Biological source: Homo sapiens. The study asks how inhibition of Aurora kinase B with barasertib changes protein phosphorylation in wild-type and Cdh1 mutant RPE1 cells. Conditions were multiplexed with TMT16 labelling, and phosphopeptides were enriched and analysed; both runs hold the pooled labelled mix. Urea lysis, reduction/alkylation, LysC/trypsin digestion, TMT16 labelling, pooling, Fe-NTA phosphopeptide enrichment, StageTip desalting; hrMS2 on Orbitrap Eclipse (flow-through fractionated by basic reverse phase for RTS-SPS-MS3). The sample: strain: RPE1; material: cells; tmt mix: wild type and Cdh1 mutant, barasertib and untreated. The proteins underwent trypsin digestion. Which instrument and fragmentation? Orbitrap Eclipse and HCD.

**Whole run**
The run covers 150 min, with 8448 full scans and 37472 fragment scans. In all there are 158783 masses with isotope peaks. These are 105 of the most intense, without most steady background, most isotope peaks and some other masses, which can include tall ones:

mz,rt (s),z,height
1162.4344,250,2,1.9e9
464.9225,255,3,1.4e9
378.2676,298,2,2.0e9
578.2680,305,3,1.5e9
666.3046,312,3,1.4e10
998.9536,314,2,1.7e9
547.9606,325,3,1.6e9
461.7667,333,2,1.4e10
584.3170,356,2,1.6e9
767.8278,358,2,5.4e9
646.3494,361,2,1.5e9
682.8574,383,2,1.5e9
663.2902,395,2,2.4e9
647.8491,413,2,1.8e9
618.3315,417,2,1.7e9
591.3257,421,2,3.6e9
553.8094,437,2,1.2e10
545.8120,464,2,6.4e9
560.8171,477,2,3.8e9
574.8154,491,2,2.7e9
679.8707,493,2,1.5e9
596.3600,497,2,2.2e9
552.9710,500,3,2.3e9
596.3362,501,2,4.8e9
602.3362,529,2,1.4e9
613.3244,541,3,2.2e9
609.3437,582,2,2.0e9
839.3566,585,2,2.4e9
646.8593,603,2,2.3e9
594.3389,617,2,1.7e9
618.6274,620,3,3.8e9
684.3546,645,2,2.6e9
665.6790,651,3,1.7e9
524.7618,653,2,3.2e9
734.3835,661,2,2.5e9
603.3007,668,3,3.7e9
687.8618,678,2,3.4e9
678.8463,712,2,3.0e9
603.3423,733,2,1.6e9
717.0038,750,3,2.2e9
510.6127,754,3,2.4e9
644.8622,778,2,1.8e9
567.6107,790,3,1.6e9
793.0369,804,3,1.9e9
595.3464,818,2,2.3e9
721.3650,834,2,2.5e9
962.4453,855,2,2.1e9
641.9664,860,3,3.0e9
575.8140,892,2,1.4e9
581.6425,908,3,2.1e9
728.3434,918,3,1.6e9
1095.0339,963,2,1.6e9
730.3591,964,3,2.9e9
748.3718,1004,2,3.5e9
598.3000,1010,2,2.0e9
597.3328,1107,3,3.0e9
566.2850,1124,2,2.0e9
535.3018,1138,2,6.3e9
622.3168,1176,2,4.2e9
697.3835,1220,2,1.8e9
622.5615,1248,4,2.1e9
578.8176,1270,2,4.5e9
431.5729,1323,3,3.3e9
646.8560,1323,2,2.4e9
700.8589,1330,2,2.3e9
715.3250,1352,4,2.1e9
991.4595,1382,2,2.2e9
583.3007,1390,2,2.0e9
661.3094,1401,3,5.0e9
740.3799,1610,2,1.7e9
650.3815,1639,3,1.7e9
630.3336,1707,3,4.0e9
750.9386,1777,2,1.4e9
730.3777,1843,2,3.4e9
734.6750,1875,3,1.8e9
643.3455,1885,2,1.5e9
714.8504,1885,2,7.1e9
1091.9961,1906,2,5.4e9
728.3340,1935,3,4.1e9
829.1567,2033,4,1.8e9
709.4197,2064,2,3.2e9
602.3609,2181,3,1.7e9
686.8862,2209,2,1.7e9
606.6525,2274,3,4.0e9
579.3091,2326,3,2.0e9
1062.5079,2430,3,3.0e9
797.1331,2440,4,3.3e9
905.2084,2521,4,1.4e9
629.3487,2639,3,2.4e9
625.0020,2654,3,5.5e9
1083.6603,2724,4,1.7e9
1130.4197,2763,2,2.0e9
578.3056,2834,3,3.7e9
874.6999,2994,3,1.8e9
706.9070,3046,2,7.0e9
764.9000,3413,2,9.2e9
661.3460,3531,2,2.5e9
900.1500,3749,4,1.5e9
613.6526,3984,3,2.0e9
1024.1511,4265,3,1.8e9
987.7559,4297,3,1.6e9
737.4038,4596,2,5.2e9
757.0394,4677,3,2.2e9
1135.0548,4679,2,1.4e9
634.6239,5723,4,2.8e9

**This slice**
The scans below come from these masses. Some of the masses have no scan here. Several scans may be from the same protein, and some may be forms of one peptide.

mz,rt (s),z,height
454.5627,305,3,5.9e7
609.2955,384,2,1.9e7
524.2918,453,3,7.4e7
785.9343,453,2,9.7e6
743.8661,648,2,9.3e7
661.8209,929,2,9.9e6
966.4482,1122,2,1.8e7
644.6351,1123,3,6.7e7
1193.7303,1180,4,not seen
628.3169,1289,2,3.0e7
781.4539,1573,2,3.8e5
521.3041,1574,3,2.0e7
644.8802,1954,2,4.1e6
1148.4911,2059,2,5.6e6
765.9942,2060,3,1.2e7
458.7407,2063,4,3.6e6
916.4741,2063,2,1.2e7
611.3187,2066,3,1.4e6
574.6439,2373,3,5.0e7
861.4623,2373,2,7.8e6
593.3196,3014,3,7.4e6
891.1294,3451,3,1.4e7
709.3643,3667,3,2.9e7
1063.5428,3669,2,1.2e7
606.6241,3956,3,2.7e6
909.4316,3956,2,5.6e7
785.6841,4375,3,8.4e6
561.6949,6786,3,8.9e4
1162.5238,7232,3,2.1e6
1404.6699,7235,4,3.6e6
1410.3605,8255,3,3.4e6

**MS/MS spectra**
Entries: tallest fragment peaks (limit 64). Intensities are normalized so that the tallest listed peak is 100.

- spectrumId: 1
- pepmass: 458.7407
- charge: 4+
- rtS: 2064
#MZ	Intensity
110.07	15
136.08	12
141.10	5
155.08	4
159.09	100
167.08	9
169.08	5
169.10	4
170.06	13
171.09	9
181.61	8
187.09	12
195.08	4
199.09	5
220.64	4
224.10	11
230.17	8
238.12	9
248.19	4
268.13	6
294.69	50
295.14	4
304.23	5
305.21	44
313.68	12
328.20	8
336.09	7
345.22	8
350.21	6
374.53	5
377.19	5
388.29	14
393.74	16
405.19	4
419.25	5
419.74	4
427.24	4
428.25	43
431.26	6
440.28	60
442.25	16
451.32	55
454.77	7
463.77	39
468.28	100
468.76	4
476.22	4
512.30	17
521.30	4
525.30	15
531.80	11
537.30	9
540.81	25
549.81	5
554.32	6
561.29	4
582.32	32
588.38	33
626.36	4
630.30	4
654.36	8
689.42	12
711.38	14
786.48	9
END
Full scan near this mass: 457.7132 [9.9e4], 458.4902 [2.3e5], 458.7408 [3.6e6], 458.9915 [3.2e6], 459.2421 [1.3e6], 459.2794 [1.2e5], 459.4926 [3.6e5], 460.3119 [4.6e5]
Top hit: [TMTpro]-YWGPAS[Phospho]PTHK[TMTpro]
Probability correct: 99%
Identified fragments: b1 at 468.28 | imm W at 159.09 | a1 at 440.28 | y1 at 451.32 | y2^2 at 294.69 | cleaved tag at 305.21 | y5-98^2 at 428.25 | y6-98^2 at 463.77 | y2 at 588.38 | y8-98^2 at 540.81 | y7-98^2 at 512.30 | y4^2 at 393.74 | imm H at 110.07 | b3 at 711.38 | imm Y at 136.08 | y3 at 689.42 | y4 at 786.48 | y3^2 at 345.22 | b2 at 654.36 | PAS[Phospho] internal at 336.09 | y7^3 at 374.53 | PA-28 internal at 141.10 | y7^2 at 561.29 | a2 at 626.36 | GP internal at 155.08 | PA internal at 169.10

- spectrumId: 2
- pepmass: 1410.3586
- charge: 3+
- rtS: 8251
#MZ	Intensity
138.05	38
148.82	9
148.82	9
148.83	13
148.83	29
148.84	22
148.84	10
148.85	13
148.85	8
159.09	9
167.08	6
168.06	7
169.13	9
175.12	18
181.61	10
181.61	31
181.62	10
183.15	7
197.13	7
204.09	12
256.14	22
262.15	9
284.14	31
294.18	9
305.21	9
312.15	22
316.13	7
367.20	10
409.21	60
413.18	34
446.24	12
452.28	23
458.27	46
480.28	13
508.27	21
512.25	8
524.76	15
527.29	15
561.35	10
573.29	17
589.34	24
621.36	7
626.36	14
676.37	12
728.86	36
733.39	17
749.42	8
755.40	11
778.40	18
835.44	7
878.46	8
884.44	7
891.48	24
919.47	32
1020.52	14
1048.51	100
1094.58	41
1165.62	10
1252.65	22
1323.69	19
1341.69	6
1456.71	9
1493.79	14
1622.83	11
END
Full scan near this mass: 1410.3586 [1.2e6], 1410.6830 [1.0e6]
Top hit: [TMTpro]-FHSGWEPPVDVLQEAPWEVEGLASAPIEEVS[Phospho]PVSR isolated at M+1
Probability correct: 99%
Identified fragments: b6 at 1048.51 | PPVD internal at 409.21 | y4 at 458.27 | y10-98 at 1094.58 | b10^2 at 728.86 | WEP internal at 413.18 | b5 at 919.47 | PW internal at 284.14 | a5 at 891.48 | b2 at 589.34 | b1 at 452.28 | y12-98 at 1252.65 | PVD internal at 312.15 | PW-28 internal at 256.14 | PPVDV internal at 508.27 | b9-18 at 1323.69 | b11^2 at 778.40 | y1 at 175.12 | b7^2 at 573.29 | b4 at 733.39 | b6^2 at 524.76 | y5-98 at 527.29 | y6-98 at 626.36 | a6 at 1020.52 | y15-98 at 1493.79 | b3 at 676.37 | y7-98 at 755.40 | y16-98 at 1622.83 | y11-98 at 1165.62 | a2 at 561.35 | b4^2 at 367.20 | imm W at 159.09 | PV-28 internal at 169.13 | PPV internal at 294.18 | b10 at 1456.71 | cleaved tag at 305.21 | y2 at 262.15 | PWEV internal at 512.25 | y8-98 at 884.44 | PV internal at 197.13 | WE internal at 316.13 | PPVDVL internal at 621.36 | b9 at 1341.69

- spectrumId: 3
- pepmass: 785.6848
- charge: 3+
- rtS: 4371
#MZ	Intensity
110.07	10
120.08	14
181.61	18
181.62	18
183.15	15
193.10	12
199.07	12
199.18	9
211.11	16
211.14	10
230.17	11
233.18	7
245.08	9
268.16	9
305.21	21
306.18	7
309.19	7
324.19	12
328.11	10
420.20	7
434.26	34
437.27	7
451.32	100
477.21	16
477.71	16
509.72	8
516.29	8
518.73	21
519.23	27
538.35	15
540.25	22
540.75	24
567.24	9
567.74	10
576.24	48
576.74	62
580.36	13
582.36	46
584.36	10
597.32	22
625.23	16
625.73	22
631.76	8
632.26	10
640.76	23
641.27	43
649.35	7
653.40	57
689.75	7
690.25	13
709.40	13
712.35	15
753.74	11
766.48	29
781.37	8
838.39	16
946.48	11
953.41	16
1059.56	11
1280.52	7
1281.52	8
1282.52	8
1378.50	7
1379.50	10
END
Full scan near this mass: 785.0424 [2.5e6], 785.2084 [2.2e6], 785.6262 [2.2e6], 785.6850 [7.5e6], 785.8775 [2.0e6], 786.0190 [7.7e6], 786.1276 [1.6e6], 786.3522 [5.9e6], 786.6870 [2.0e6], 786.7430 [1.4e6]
Top hit: [TMTpro]-EYDS[Phospho]GDT[Phospho]DEIIAMK[TMTpro]
Probability correct: 99%
Identified fragments: y1 at 451.32 | y3 at 653.40 | y2 at 582.36 | y13^3 at 641.27 | b1 at 434.26 | y4 at 766.48 | b2 at 597.32 | cleaved tag at 305.21 | b6-98 at 953.41 | b5-98 at 838.39 | b3 at 712.35 | b9-98 iso1 at 1379.50 | b4-98 at 781.37 | b9-98 at 1378.50

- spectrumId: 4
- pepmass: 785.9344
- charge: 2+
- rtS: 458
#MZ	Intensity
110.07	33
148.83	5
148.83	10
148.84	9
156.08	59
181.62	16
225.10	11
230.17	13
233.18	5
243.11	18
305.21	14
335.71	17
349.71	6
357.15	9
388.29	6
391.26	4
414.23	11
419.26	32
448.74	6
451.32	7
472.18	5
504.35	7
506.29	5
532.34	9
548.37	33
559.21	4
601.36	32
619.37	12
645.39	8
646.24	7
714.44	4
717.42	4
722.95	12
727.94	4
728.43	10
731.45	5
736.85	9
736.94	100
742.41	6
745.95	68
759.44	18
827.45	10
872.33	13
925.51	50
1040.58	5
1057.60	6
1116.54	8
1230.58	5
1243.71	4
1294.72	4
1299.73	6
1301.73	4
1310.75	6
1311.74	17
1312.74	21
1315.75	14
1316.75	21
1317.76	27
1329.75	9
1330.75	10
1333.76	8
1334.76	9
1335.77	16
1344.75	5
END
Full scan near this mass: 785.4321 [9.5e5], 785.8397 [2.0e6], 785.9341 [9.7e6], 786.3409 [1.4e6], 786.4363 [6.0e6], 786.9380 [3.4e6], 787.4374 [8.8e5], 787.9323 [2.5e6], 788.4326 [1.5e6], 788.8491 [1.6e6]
Top hit: [TMTpro]-NSPRPS[Phospho]PK[TMTpro]
Probability correct: 99%
Identified fragments: precursor-98^2 at 736.94 | b6-98 at 925.51 | y2 at 548.37 | b1 at 419.26 | b4 at 759.44 | cleaved tag at 305.21 | y1 at 451.32 | b4-17 at 742.41 | b2 at 506.29 | a4 at 731.45 | y4-98 at 714.44 | a1 at 391.26

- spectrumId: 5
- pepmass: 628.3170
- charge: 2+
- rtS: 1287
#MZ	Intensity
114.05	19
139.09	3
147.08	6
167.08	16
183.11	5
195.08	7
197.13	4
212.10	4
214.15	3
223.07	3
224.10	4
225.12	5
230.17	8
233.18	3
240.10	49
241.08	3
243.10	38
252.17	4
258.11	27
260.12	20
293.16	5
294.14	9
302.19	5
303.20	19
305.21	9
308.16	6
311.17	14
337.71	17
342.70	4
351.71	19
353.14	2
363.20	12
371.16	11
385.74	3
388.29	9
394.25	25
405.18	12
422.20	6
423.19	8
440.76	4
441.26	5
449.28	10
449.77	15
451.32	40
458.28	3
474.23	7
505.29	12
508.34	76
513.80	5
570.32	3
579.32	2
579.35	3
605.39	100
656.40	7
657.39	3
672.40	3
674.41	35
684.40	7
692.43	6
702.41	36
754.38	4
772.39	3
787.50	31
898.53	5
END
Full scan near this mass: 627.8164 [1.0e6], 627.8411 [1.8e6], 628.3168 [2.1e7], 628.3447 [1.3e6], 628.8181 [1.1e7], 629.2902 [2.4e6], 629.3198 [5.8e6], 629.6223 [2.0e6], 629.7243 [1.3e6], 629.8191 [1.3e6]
Top hit: [Acetyl]-AEQLS[Phospho]PGK[TMTpro]
Probability correct: 99%
Identified fragments: y3 at 605.39 | y2 at 508.34 | EQ-18 internal at 240.10 | y1 at 451.32 | b2 at 243.10 | y4-98 at 674.41 | y5-98 at 787.50 | EQ internal at 258.11 | y5-98^2 at 394.25 | b1 at 114.05 | y4-98^2 at 337.71 | b3 at 371.16 | cleaved tag at 305.21 | y4-18 at 754.38 | y6-98^2 at 458.28 | y4 at 772.39 | precursor-98^2 at 579.32 | b3-18 at 353.14

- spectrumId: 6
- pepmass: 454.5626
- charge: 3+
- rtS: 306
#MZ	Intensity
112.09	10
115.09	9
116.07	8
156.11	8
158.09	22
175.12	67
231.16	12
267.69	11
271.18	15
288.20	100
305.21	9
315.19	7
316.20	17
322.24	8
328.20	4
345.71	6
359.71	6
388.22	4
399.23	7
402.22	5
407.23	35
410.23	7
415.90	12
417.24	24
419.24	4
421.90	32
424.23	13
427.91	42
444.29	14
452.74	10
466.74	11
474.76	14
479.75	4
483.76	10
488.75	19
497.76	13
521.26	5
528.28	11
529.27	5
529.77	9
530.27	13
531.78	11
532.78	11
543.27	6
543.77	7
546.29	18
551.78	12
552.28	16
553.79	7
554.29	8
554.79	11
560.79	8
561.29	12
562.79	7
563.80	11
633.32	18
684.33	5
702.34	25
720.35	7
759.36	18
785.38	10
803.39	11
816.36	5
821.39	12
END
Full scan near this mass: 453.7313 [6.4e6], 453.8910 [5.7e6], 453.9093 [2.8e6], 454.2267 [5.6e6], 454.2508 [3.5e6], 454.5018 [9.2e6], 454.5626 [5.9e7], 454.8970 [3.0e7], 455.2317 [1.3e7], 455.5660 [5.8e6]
Top hit: [TMTpro]-RTS[Phospho]SEELR
Probability correct: 60%
Alternative assignments: [TMTpro]-RT[Phospho]SSEELR (prob. 35%)
The doubt is over which residue is modified.
Identified fragments for the leading candidate: y2 at 288.20 | y1 at 175.12 | precursor-98^3 at 421.90 | y6-98 at 702.34 | y3 at 417.24 | y1-17 at 158.09 | b6-98^2 at 488.75 | y5 at 633.32 | y4 at 546.29 | b3-98^2 at 316.20 | y2-17 at 271.18 | b5-98^2 at 424.23 | b1^2 at 231.16 | y4-18 at 528.28 | y7-98 at 803.39 | imm R-17 at 112.09 | cleaved tag at 305.21 | y3-18 at 399.23 | b4-98^2 at 359.71

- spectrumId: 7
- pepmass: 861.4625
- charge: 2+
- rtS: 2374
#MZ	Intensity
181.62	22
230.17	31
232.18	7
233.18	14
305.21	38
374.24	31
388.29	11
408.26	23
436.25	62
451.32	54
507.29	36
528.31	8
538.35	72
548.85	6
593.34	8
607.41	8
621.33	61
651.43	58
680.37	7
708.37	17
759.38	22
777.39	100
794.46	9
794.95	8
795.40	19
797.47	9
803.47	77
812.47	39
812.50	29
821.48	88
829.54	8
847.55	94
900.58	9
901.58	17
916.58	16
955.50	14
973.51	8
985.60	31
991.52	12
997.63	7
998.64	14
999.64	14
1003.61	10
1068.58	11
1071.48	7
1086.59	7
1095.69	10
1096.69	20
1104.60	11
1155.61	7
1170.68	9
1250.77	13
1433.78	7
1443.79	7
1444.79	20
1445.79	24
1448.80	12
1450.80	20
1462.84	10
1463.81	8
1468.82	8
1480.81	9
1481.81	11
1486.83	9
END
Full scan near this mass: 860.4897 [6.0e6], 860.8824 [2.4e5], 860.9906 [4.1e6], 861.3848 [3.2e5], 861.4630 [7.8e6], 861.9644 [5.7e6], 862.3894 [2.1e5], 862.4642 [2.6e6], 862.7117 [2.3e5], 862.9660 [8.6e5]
Top hit: [TMTpro]-MANSS[Phospho]PVLSK[TMTpro]
Probability correct: 99%
Identified fragments: b5-98 at 777.39 | y5 at 847.55 | y2 at 538.35 | b1 at 436.25 | b3 at 621.33 | y3 at 651.43 | y1 at 451.32 | precursor-98^2 at 812.47 | cleaved tag at 305.21 | b2 at 507.29 | a1 at 408.26 | b4 at 708.37 | y6-98 at 916.58 | y7-98 at 1003.61 | a3 at 593.34 | y5-18 at 829.54 | b7-98 at 973.51 | a4 at 680.37 | b7 at 1071.48 | b8-98 at 1086.59

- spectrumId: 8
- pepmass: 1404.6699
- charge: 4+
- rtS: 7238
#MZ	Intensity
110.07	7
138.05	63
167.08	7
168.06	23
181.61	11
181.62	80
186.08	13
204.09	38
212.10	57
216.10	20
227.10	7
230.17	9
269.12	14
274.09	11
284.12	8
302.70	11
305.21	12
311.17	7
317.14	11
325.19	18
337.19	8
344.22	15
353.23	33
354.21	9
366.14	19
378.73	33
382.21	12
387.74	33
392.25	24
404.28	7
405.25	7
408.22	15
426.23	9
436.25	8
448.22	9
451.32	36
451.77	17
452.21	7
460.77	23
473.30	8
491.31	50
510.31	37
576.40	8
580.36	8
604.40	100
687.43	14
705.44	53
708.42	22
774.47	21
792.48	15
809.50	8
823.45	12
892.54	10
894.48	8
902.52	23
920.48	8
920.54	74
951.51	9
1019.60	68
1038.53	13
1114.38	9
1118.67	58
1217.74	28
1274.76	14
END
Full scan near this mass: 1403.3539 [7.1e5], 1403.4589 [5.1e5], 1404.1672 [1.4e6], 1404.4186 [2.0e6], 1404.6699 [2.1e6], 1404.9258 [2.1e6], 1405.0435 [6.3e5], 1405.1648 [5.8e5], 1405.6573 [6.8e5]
Top hit: unassigned

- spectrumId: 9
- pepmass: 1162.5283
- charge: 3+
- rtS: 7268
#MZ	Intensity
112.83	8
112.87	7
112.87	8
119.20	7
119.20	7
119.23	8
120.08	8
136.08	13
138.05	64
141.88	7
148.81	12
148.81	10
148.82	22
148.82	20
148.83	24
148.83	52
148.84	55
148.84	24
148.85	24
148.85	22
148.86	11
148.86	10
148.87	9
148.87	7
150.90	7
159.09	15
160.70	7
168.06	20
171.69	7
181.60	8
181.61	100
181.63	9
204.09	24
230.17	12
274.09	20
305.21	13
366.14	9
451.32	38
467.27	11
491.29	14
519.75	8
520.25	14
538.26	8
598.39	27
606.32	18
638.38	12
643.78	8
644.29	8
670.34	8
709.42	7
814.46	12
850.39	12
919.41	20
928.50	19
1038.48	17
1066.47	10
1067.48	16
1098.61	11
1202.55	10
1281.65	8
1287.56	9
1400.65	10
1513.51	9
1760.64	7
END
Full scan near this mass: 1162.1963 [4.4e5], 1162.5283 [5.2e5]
Top hit: [TMTpro]-WDEDS[Phospho]FYGLWDTNDEQGLNSEFK[TMTpro] isolated at M+2
Probability correct: 85%
Identified fragments: y1 at 451.32 | y2 at 598.39 | b5-98 at 919.41 | y5 at 928.50 | b2 at 606.32 | b6-98 iso1 at 1067.48 | imm W at 159.09 | b1 at 491.29 | imm Y at 136.08 | cleaved tag at 305.21 | b4 at 850.39 | y4 at 814.46 | y7 at 1098.61 | b6-98 at 1066.47 | imm F at 120.08 | y3-18 at 709.42

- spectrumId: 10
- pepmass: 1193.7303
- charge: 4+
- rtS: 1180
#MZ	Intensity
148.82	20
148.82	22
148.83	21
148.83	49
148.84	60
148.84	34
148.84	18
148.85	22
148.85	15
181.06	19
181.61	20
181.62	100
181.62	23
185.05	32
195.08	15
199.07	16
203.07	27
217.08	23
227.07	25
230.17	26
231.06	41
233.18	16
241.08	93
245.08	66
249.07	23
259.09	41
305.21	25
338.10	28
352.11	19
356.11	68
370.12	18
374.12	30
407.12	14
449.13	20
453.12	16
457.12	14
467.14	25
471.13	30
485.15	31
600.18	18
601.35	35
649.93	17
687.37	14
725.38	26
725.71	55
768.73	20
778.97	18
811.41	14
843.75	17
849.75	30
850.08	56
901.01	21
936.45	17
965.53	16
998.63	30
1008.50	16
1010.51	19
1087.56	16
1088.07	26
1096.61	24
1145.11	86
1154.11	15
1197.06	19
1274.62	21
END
Top hit: none found

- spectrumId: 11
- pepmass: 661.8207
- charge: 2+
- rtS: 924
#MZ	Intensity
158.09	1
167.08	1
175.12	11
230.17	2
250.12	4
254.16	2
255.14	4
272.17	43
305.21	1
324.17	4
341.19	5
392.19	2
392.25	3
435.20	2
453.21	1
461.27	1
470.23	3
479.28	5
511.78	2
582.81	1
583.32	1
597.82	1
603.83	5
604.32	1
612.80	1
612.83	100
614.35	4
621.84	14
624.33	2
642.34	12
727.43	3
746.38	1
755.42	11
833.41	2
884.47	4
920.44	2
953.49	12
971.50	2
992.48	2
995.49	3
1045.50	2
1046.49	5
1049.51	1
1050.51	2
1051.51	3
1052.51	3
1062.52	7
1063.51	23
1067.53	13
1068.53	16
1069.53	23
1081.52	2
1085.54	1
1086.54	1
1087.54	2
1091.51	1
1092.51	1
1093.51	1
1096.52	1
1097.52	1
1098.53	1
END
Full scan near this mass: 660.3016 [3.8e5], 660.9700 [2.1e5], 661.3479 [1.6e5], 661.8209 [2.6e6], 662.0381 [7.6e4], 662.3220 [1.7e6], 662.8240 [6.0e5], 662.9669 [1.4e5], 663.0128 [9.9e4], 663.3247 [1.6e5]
Top hit: [TMTpro]-SSYLES[Phospho]PR
Probability correct: 99%
Identified fragments: precursor-98^2 at 612.83 | y2 at 272.17 | b6-98 at 953.49 | b3 at 642.34 | b4 at 755.42 | y1 at 175.12 | y3-98 at 341.19 | b2 at 479.28 | b5 at 884.47 | y2-17 at 255.14 | a3 at 614.35 | b1 at 392.25 | a4 at 727.43 | y4-98 at 470.23 | y7-98 at 833.41 | b3-18 at 624.33 | y2-18 at 254.16 | cleaved tag at 305.21 | y5-98 at 583.32 | y1-17 at 158.09 | y6-98 at 746.38 | b2-18 at 461.27

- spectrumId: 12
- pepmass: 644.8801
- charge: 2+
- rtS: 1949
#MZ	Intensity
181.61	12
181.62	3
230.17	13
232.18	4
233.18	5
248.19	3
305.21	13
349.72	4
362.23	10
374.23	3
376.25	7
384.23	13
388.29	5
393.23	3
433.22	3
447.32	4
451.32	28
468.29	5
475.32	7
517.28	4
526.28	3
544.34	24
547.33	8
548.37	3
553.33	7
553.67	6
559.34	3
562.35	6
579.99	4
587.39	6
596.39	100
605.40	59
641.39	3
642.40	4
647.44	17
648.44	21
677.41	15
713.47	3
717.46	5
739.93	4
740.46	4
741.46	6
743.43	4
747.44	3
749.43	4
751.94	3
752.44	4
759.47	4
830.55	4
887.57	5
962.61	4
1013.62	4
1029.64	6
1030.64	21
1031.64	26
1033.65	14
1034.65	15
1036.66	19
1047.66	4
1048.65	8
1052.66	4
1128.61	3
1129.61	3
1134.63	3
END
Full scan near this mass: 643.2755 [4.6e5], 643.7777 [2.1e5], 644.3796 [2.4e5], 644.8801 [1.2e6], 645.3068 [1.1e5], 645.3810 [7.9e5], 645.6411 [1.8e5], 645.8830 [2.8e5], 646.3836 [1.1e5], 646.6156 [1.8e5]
Top hit: unknown

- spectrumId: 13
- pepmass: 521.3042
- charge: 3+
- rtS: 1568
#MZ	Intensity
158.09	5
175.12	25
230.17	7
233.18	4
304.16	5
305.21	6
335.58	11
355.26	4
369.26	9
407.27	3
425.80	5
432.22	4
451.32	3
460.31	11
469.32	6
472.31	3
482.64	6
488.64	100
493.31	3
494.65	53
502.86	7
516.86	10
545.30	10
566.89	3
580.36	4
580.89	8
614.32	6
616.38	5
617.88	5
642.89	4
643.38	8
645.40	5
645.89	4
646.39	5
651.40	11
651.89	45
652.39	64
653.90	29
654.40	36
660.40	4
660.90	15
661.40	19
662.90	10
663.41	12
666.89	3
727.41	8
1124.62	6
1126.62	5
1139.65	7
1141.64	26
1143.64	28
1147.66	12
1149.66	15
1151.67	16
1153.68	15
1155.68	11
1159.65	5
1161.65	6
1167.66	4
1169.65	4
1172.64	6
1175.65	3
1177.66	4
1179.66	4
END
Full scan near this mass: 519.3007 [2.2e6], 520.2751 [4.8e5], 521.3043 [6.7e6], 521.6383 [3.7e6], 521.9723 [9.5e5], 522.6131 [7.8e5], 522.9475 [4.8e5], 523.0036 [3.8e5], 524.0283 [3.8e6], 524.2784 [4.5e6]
Top hit: [TMTpro]-K[TMTpro]LS[Phospho]LQER
Probability correct: 99%
Identified fragments: precursor-98^3 at 488.64 | y1 at 175.12 | b3-98^2 at 460.31 | y4 at 545.30 | b4-98^2 at 516.86 | b1^2 at 369.26 | y6-98 at 727.41 | b5-98^2 at 580.89 | y5-98 at 614.32 | cleaved tag at 305.21 | b2^2 at 425.80 | y2 at 304.16 | b6-98^2 at 645.40 | y1-17 at 158.09 | y3 at 432.22

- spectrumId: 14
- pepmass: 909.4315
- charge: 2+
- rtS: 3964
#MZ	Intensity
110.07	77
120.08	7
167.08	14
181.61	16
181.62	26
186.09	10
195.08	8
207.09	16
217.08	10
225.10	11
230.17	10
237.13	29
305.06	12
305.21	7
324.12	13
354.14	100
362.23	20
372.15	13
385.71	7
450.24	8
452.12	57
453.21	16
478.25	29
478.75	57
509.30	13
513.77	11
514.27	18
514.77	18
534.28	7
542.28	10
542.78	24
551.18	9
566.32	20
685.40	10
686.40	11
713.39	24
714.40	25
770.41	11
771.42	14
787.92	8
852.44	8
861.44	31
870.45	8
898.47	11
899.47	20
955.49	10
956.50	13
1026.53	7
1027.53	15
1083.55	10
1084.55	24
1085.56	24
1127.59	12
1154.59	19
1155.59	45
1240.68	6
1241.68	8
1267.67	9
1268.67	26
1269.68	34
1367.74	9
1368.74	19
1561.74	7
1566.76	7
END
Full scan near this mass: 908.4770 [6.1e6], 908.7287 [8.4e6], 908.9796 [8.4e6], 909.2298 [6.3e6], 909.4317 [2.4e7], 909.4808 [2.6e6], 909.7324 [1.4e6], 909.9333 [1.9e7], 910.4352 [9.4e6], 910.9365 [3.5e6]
Top hit: [TMTpro]-GFGFGQGAGALVHS[Phospho]E
Probability correct: 99%
Identified fragments: y3-98 at 354.14 | imm H at 110.07 | y3 at 452.12 | b4 at 713.39 | b3 at 566.32 | b1 at 362.23 | b10 at 1154.59 | y4-98 at 453.21 | b2 at 509.30 | b6 at 898.47 | b5 at 770.41 | GAG internal at 186.09 | y2-98 at 217.08 | a4 at 685.40 | b9 at 1083.55 | b7 at 955.49 | y4 at 551.18 | b11 at 1267.67 | b8 at 1026.53 | imm F at 120.08 | cleaved tag at 305.21

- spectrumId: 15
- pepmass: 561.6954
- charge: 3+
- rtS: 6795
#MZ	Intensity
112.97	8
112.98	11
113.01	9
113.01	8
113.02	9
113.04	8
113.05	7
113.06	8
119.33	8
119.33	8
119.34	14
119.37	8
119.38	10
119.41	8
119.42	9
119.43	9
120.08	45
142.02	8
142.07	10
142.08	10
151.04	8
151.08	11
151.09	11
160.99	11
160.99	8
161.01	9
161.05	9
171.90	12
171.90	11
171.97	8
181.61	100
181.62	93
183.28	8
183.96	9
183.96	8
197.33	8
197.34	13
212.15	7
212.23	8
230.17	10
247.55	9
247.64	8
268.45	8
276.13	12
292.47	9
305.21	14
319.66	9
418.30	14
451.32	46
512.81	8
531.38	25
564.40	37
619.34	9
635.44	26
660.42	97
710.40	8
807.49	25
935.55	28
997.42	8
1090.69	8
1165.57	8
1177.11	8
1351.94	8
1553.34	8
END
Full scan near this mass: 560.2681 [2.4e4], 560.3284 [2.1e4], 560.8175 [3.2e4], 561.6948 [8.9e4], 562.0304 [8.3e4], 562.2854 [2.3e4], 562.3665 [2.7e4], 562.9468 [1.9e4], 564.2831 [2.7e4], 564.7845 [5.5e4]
Top hit: [TMTpro]-LLEFQLALK[TMTpro]
Probability correct: 99%
Identified fragments: b3 at 660.42 | y1 at 451.32 | imm F at 120.08 | y2 at 564.40 | b5 at 935.55 | y3 at 635.44 | b2 at 531.38 | b4 at 807.49 | b1 at 418.30 | cleaved tag at 305.21

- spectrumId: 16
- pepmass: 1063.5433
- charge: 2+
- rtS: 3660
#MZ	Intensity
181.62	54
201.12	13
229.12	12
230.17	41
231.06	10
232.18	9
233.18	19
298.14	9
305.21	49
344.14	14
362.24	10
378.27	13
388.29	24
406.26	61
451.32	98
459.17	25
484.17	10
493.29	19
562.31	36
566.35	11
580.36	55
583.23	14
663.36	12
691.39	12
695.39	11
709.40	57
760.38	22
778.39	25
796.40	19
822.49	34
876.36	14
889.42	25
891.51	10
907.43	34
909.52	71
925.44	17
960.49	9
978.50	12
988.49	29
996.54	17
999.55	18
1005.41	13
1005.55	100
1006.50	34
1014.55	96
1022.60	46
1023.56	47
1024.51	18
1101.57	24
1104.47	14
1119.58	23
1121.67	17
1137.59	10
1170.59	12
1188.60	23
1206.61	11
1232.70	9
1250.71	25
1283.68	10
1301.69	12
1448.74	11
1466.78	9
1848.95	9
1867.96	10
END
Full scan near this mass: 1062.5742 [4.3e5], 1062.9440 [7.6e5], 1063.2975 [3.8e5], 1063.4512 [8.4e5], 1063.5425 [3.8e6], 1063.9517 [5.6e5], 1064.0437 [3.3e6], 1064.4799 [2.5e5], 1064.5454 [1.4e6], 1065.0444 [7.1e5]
Top hit: [TMTpro]-TSS[Phospho]TDEVLSLEEK[TMTpro]
Probability correct: 95%
Identified fragments: y1 at 451.32 | precursor-98^2 at 1014.55 | y5 at 909.52 | b1 at 406.26 | y3 at 709.40 | y2 at 580.36 | cleaved tag at 305.21 | y6 at 1022.60 | b3-98 at 562.31 | b7-98 at 1006.50 | b6-98 at 907.43 | y4 at 822.49 | y8 at 1250.71 | b5-98 at 778.39 | b8-98 at 1119.58 | b2 at 493.29 | y7 at 1121.67 | DEV internal at 344.14 | b7 at 1104.47 | b5 at 876.36 | b6 at 1005.41 | LS internal at 201.12 | a1 at 378.27 | y3-18 at 691.39 | EV internal at 229.12 | b4-98 at 663.36 | b11-98 at 1448.74 | b9-98 at 1206.61 | y5-18 at 891.51 | y8-18 at 1232.70 | y10 at 1466.78

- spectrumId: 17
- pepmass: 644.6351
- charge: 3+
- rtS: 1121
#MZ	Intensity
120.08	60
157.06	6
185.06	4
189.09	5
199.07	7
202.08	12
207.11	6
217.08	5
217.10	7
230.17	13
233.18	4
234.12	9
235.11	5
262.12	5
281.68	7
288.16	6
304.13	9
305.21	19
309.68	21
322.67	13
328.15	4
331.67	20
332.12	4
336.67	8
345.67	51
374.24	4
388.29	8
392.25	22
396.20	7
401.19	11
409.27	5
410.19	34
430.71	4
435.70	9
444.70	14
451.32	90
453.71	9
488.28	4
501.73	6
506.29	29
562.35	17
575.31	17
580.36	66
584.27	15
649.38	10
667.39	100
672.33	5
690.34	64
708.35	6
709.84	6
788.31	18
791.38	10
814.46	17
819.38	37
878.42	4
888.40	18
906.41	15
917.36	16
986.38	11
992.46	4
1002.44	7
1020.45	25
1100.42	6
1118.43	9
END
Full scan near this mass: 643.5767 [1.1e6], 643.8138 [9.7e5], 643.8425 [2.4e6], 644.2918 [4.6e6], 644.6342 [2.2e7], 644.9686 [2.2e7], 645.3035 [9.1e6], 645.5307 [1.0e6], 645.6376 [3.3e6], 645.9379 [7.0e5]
Top hit: [TMTpro]-SNS[Phospho]DESNFSEK[TMTpro]
Probability correct: 98%
Identified fragments: y3 at 667.39 | y1 at 451.32 | y2 at 580.36 | b4-98 at 690.34 | imm F at 120.08 | b5-98 at 819.38 | b2 at 506.29 | b7-98 at 1020.45 | b1 at 392.25 | cleaved tag at 305.21 | b4 at 788.31 | y4 at 814.46 | y2-18 at 562.35 | b3-98 at 575.31 | b5 at 917.36 | b6-98 at 906.41 | SN internal at 202.08 | b6-18 at 986.38 | y3-18 at 649.38 | b7 at 1118.43 | NF-28 internal at 234.12 | y2-18^2 at 281.68 | ES-18 internal at 199.07 | FS-18 internal at 217.10 | b7-18 at 1100.42 | FS-28 internal at 207.11 | NF internal at 262.12 | ES internal at 217.08 | FS internal at 235.11 | ES-28 internal at 189.09 | b2-18 at 488.28

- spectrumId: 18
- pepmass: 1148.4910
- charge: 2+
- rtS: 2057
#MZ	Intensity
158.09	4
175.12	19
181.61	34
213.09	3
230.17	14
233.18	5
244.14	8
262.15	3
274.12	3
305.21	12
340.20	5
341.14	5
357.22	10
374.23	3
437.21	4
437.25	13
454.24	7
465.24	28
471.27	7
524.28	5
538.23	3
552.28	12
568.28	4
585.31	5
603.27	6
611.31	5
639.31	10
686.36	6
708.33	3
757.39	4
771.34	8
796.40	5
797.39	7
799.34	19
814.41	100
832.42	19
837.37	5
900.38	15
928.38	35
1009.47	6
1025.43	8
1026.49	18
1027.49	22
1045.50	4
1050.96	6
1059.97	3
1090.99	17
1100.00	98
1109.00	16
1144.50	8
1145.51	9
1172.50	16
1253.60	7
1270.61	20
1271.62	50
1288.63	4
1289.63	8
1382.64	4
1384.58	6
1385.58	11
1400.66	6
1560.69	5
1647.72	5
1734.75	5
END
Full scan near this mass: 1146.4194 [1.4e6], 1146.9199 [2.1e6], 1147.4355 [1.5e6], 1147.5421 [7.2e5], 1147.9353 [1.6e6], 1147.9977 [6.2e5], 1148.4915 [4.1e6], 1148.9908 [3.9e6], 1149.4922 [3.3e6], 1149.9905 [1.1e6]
Top hit: [TMTpro]-C[Carbamidomethyl]SSC[Carbamidomethyl]EPFPDGATNNLS[Phospho]R
Probability correct: 99%
Identified fragments: y8-98 at 814.41 | b5 at 928.38 | b1 at 465.24 | y10-98 iso1 at 1027.49 | y12-98 at 1270.61 | b4 at 799.34 | y1 at 175.12 | y10-98 at 1026.49 | b7 at 1172.50 | a5 at 900.38 | a1 at 437.25 | cleaved tag at 305.21 | b2 at 552.28 | b3 at 639.31 | y3-98 at 357.22 | a7 iso1 at 1145.51 | a7 at 1144.50 | y2-98 at 244.14 | a4 at 771.34 | b6 at 1025.43 | y4-98 at 471.27 | y6-98 at 686.36 | b9 at 1384.58 | y5-98 at 585.31 | a3 at 611.31 | PDGA internal at 341.14 | a2 at 524.28 | y1-17 at 158.09 | y7-98 at 757.39 | PD internal at 213.09

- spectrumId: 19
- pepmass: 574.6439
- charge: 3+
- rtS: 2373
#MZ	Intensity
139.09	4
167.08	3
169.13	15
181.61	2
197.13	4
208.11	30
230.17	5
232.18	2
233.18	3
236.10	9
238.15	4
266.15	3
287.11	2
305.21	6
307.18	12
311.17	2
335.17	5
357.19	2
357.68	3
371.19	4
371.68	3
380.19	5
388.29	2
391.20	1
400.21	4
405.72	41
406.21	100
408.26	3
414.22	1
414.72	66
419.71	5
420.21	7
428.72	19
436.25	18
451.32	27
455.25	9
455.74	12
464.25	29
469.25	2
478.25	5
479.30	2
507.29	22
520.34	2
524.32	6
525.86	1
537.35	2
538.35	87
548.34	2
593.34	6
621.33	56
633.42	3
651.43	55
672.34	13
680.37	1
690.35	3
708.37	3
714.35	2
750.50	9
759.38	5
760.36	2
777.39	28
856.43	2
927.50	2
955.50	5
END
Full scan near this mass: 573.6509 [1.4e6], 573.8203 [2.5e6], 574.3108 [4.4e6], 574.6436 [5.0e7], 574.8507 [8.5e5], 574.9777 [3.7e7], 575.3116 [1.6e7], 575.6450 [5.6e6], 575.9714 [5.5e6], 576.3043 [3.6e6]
Same neutral mass as scan 7, in a different charge state and at about the same time. The peaks in common include scan 7's b1, b2, b3, b4, y1, y2 and y3.
Top hit: [TMTpro]-MANSS[Phospho]PVLSK[TMTpro]
Probability correct: 99%
Identified fragments: y2 at 538.35 | b3 at 621.33 | y3 at 651.43 | b5-98 at 777.39 | y1 at 451.32 | b2 at 507.29 | b1 at 436.25 | PV-28 internal at 169.13 | y4 at 750.50 | a3 at 593.34 | cleaved tag at 305.21 | PV internal at 197.13 | y3-18 at 633.42 | a1 at 408.26 | b4-18 at 690.35 | b4 at 708.37 | y2-18 at 520.34 | a2 at 479.30 | a4 at 680.37

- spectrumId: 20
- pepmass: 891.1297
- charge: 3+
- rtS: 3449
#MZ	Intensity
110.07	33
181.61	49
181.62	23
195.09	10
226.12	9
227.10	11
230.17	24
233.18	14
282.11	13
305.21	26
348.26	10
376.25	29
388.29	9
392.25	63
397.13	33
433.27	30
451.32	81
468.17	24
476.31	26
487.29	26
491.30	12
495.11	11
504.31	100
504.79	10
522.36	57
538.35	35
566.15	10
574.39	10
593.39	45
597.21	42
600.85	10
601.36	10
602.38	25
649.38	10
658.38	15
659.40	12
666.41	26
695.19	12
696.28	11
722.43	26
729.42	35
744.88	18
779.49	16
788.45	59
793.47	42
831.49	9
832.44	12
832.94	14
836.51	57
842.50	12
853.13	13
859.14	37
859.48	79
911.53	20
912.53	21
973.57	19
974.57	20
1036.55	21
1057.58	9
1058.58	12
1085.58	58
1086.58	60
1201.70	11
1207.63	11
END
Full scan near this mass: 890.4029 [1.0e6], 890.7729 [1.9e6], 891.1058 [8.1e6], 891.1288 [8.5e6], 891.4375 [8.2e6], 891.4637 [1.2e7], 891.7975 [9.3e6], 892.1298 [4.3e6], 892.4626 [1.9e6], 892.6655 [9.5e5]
Top hit: [TMTpro]-AGAPGALS[Phospho]PSYDGGLHGLQSK[TMTpro]
Probability correct: 95%
Identified fragments: b3 at 504.31 | y1 at 451.32 | y5 at 836.51 | y2 at 538.35 | b6 at 729.42 | imm H at 110.07 | b2 at 433.27 | b1 at 376.25 | cleaved tag at 305.21 | a3 at 476.31 | y6^2 at 487.29 | y3 at 666.41 | b8-98 iso1 at 912.53 | b8-98 at 911.53 | y6 iso1 at 974.57 | y6 at 973.57 | y4 at 779.49 | b5 at 658.38 | b7 at 842.50 | b4 at 601.36 | y9^2 at 600.85 | y3-17 at 649.38 | a1 at 348.26 | GAP internal at 226.12

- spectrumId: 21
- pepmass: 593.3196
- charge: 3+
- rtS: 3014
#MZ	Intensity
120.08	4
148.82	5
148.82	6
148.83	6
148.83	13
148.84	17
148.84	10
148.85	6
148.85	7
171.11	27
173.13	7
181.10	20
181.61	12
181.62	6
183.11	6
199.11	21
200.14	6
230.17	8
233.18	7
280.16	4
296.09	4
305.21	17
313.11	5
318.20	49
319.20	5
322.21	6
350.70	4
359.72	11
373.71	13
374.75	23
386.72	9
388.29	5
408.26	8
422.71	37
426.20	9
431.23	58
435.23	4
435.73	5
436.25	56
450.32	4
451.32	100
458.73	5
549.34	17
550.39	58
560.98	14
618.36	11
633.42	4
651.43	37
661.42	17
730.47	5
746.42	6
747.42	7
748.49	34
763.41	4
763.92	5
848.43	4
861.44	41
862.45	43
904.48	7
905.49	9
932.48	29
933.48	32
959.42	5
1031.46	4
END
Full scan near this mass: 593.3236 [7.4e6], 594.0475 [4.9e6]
Top hit: [TMTpro]-MLS[Phospho]QDAPTVK[TMTpro]
Probability correct: 99%
Identified fragments: y1 at 451.32 | y2 at 550.39 | b1 at 436.25 | b5-98 iso1 at 862.45 | b5-98 at 861.44 | y3 at 651.43 | y4 at 748.49 | b6-98 iso1 at 933.48 | b6-98 at 932.48 | PT-28 internal at 171.11 | y4^2 at 374.75 | PT internal at 199.11 | PT-18 internal at 181.10 | b2 at 549.34 | cleaved tag at 305.21 | b3-98 at 618.36 | a1 at 408.26 | b4-98 at 746.42 | y4-18 at 730.47 | b5 at 959.42 | y3-18 at 633.42

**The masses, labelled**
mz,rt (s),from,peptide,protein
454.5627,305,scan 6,[TMTpro]-RTS[Phospho]SEELR (site uncertain),SLAIN2
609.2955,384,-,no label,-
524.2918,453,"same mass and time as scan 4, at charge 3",[TMTpro]-NSPRPS[Phospho]PK[TMTpro],SLAIN2
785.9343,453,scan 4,[TMTpro]-NSPRPS[Phospho]PK[TMTpro],SLAIN2
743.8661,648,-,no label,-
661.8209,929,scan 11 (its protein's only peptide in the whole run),[TMTpro]-SSYLES[Phospho]PR,YLPM1 (rests on one peptide)
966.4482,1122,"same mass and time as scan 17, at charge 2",[TMTpro]-SNS[Phospho]DESNFSEK[TMTpro],BCL10
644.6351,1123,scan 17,[TMTpro]-SNS[Phospho]DESNFSEK[TMTpro],BCL10
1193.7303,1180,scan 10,no label,-
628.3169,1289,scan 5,[Acetyl]-AEQLS[Phospho]PGK[TMTpro],RNF113A
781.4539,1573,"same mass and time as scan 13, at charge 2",[TMTpro]-K[TMTpro]LS[Phospho]LQER,CAMKK2 (or a close relative)
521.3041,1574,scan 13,[TMTpro]-K[TMTpro]LS[Phospho]LQER,CAMKK2 (or a close relative)
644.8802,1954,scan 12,no label,-
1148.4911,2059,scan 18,[TMTpro]-C[Carbamidomethyl]SSC[Carbamidomethyl]EPFPDGATNNLS[Phospho]R,BCL10
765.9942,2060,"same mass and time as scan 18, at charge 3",[TMTpro]-C[Carbamidomethyl]SSC[Carbamidomethyl]EPFPDGATNNLS[Phospho]R,BCL10
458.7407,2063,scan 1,[TMTpro]-YWGPAS[Phospho]PTHK[TMTpro],EPS8L2
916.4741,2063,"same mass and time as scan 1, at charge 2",[TMTpro]-YWGPAS[Phospho]PTHK[TMTpro],EPS8L2
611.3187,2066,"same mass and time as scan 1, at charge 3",[TMTpro]-YWGPAS[Phospho]PTHK[TMTpro],EPS8L2
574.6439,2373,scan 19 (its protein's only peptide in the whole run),[TMTpro]-MANSS[Phospho]PVLSK[TMTpro],CWC25 (rests on one peptide)
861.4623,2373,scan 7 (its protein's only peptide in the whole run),[TMTpro]-MANSS[Phospho]PVLSK[TMTpro],CWC25 (rests on one peptide)
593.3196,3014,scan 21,[TMTpro]-MLS[Phospho]QDAPTVK[TMTpro],NBN
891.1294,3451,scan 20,[TMTpro]-AGAPGALS[Phospho]PSYDGGLHGLQSK[TMTpro],TCF3 (or a close relative)
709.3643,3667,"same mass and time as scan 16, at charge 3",[TMTpro]-TSS[Phospho]TDEVLSLEEK[TMTpro],TCF3
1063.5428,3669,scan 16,[TMTpro]-TSS[Phospho]TDEVLSLEEK[TMTpro],TCF3
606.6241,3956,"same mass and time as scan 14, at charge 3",[TMTpro]-GFGFGQGAGALVHS[Phospho]E,CSRP1
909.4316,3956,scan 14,[TMTpro]-GFGFGQGAGALVHS[Phospho]E,CSRP1
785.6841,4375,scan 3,[TMTpro]-EYDS[Phospho]GDT[Phospho]DEIIAMK[TMTpro],NOL8
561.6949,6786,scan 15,[TMTpro]-LLEFQLALK[TMTpro],STIP1
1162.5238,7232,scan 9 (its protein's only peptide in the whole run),[TMTpro]-WDEDS[Phospho]FYGLWDTNDEQGLNSEFK[TMTpro] isolated at M+2,YLPM1 (rests on one peptide)
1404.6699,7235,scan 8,no label,-
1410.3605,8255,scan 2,[TMTpro]-FHSGWEPPVDVLQEAPWEVEGLASAPIEEVS[Phospho]PVSR isolated at M+1,EPS8L2

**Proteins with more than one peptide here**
- Scans 1 and 2: 2 peptides of Epidermal growth factor receptor kinase substrate 8-like protein 2 (EPS8L2, Q9H6S3). These scans cover residues 419-453 and 565-574 of its 715 residues.
- Scans 4 and 6: 2 peptides of SLAIN motif-containing protein 2 (SLAIN2, Q9P270). These scans cover residues 85-92 and 348-355 of its 581 residues.
- Scans 9 and 11: 2 peptides of YLP motif-containing protein 1 (YLPM1, P49750). These scans cover residues 751-758 and 1574-1596 of its 2146 residues.
- Scans 16 and 20: 2 peptides of Isoform E47 of Transcription factor E2-alpha (TCF3, P15923-2). These scans cover residues 372-392 and 528-540 of its 651 residues. 1 of the peptides could also come from a close relative.
- Scans 17 and 18: 2 peptides of B-cell lymphoma/leukemia 10 (BCL10, O95999). These scans cover residues 119-146 of its 233 residues.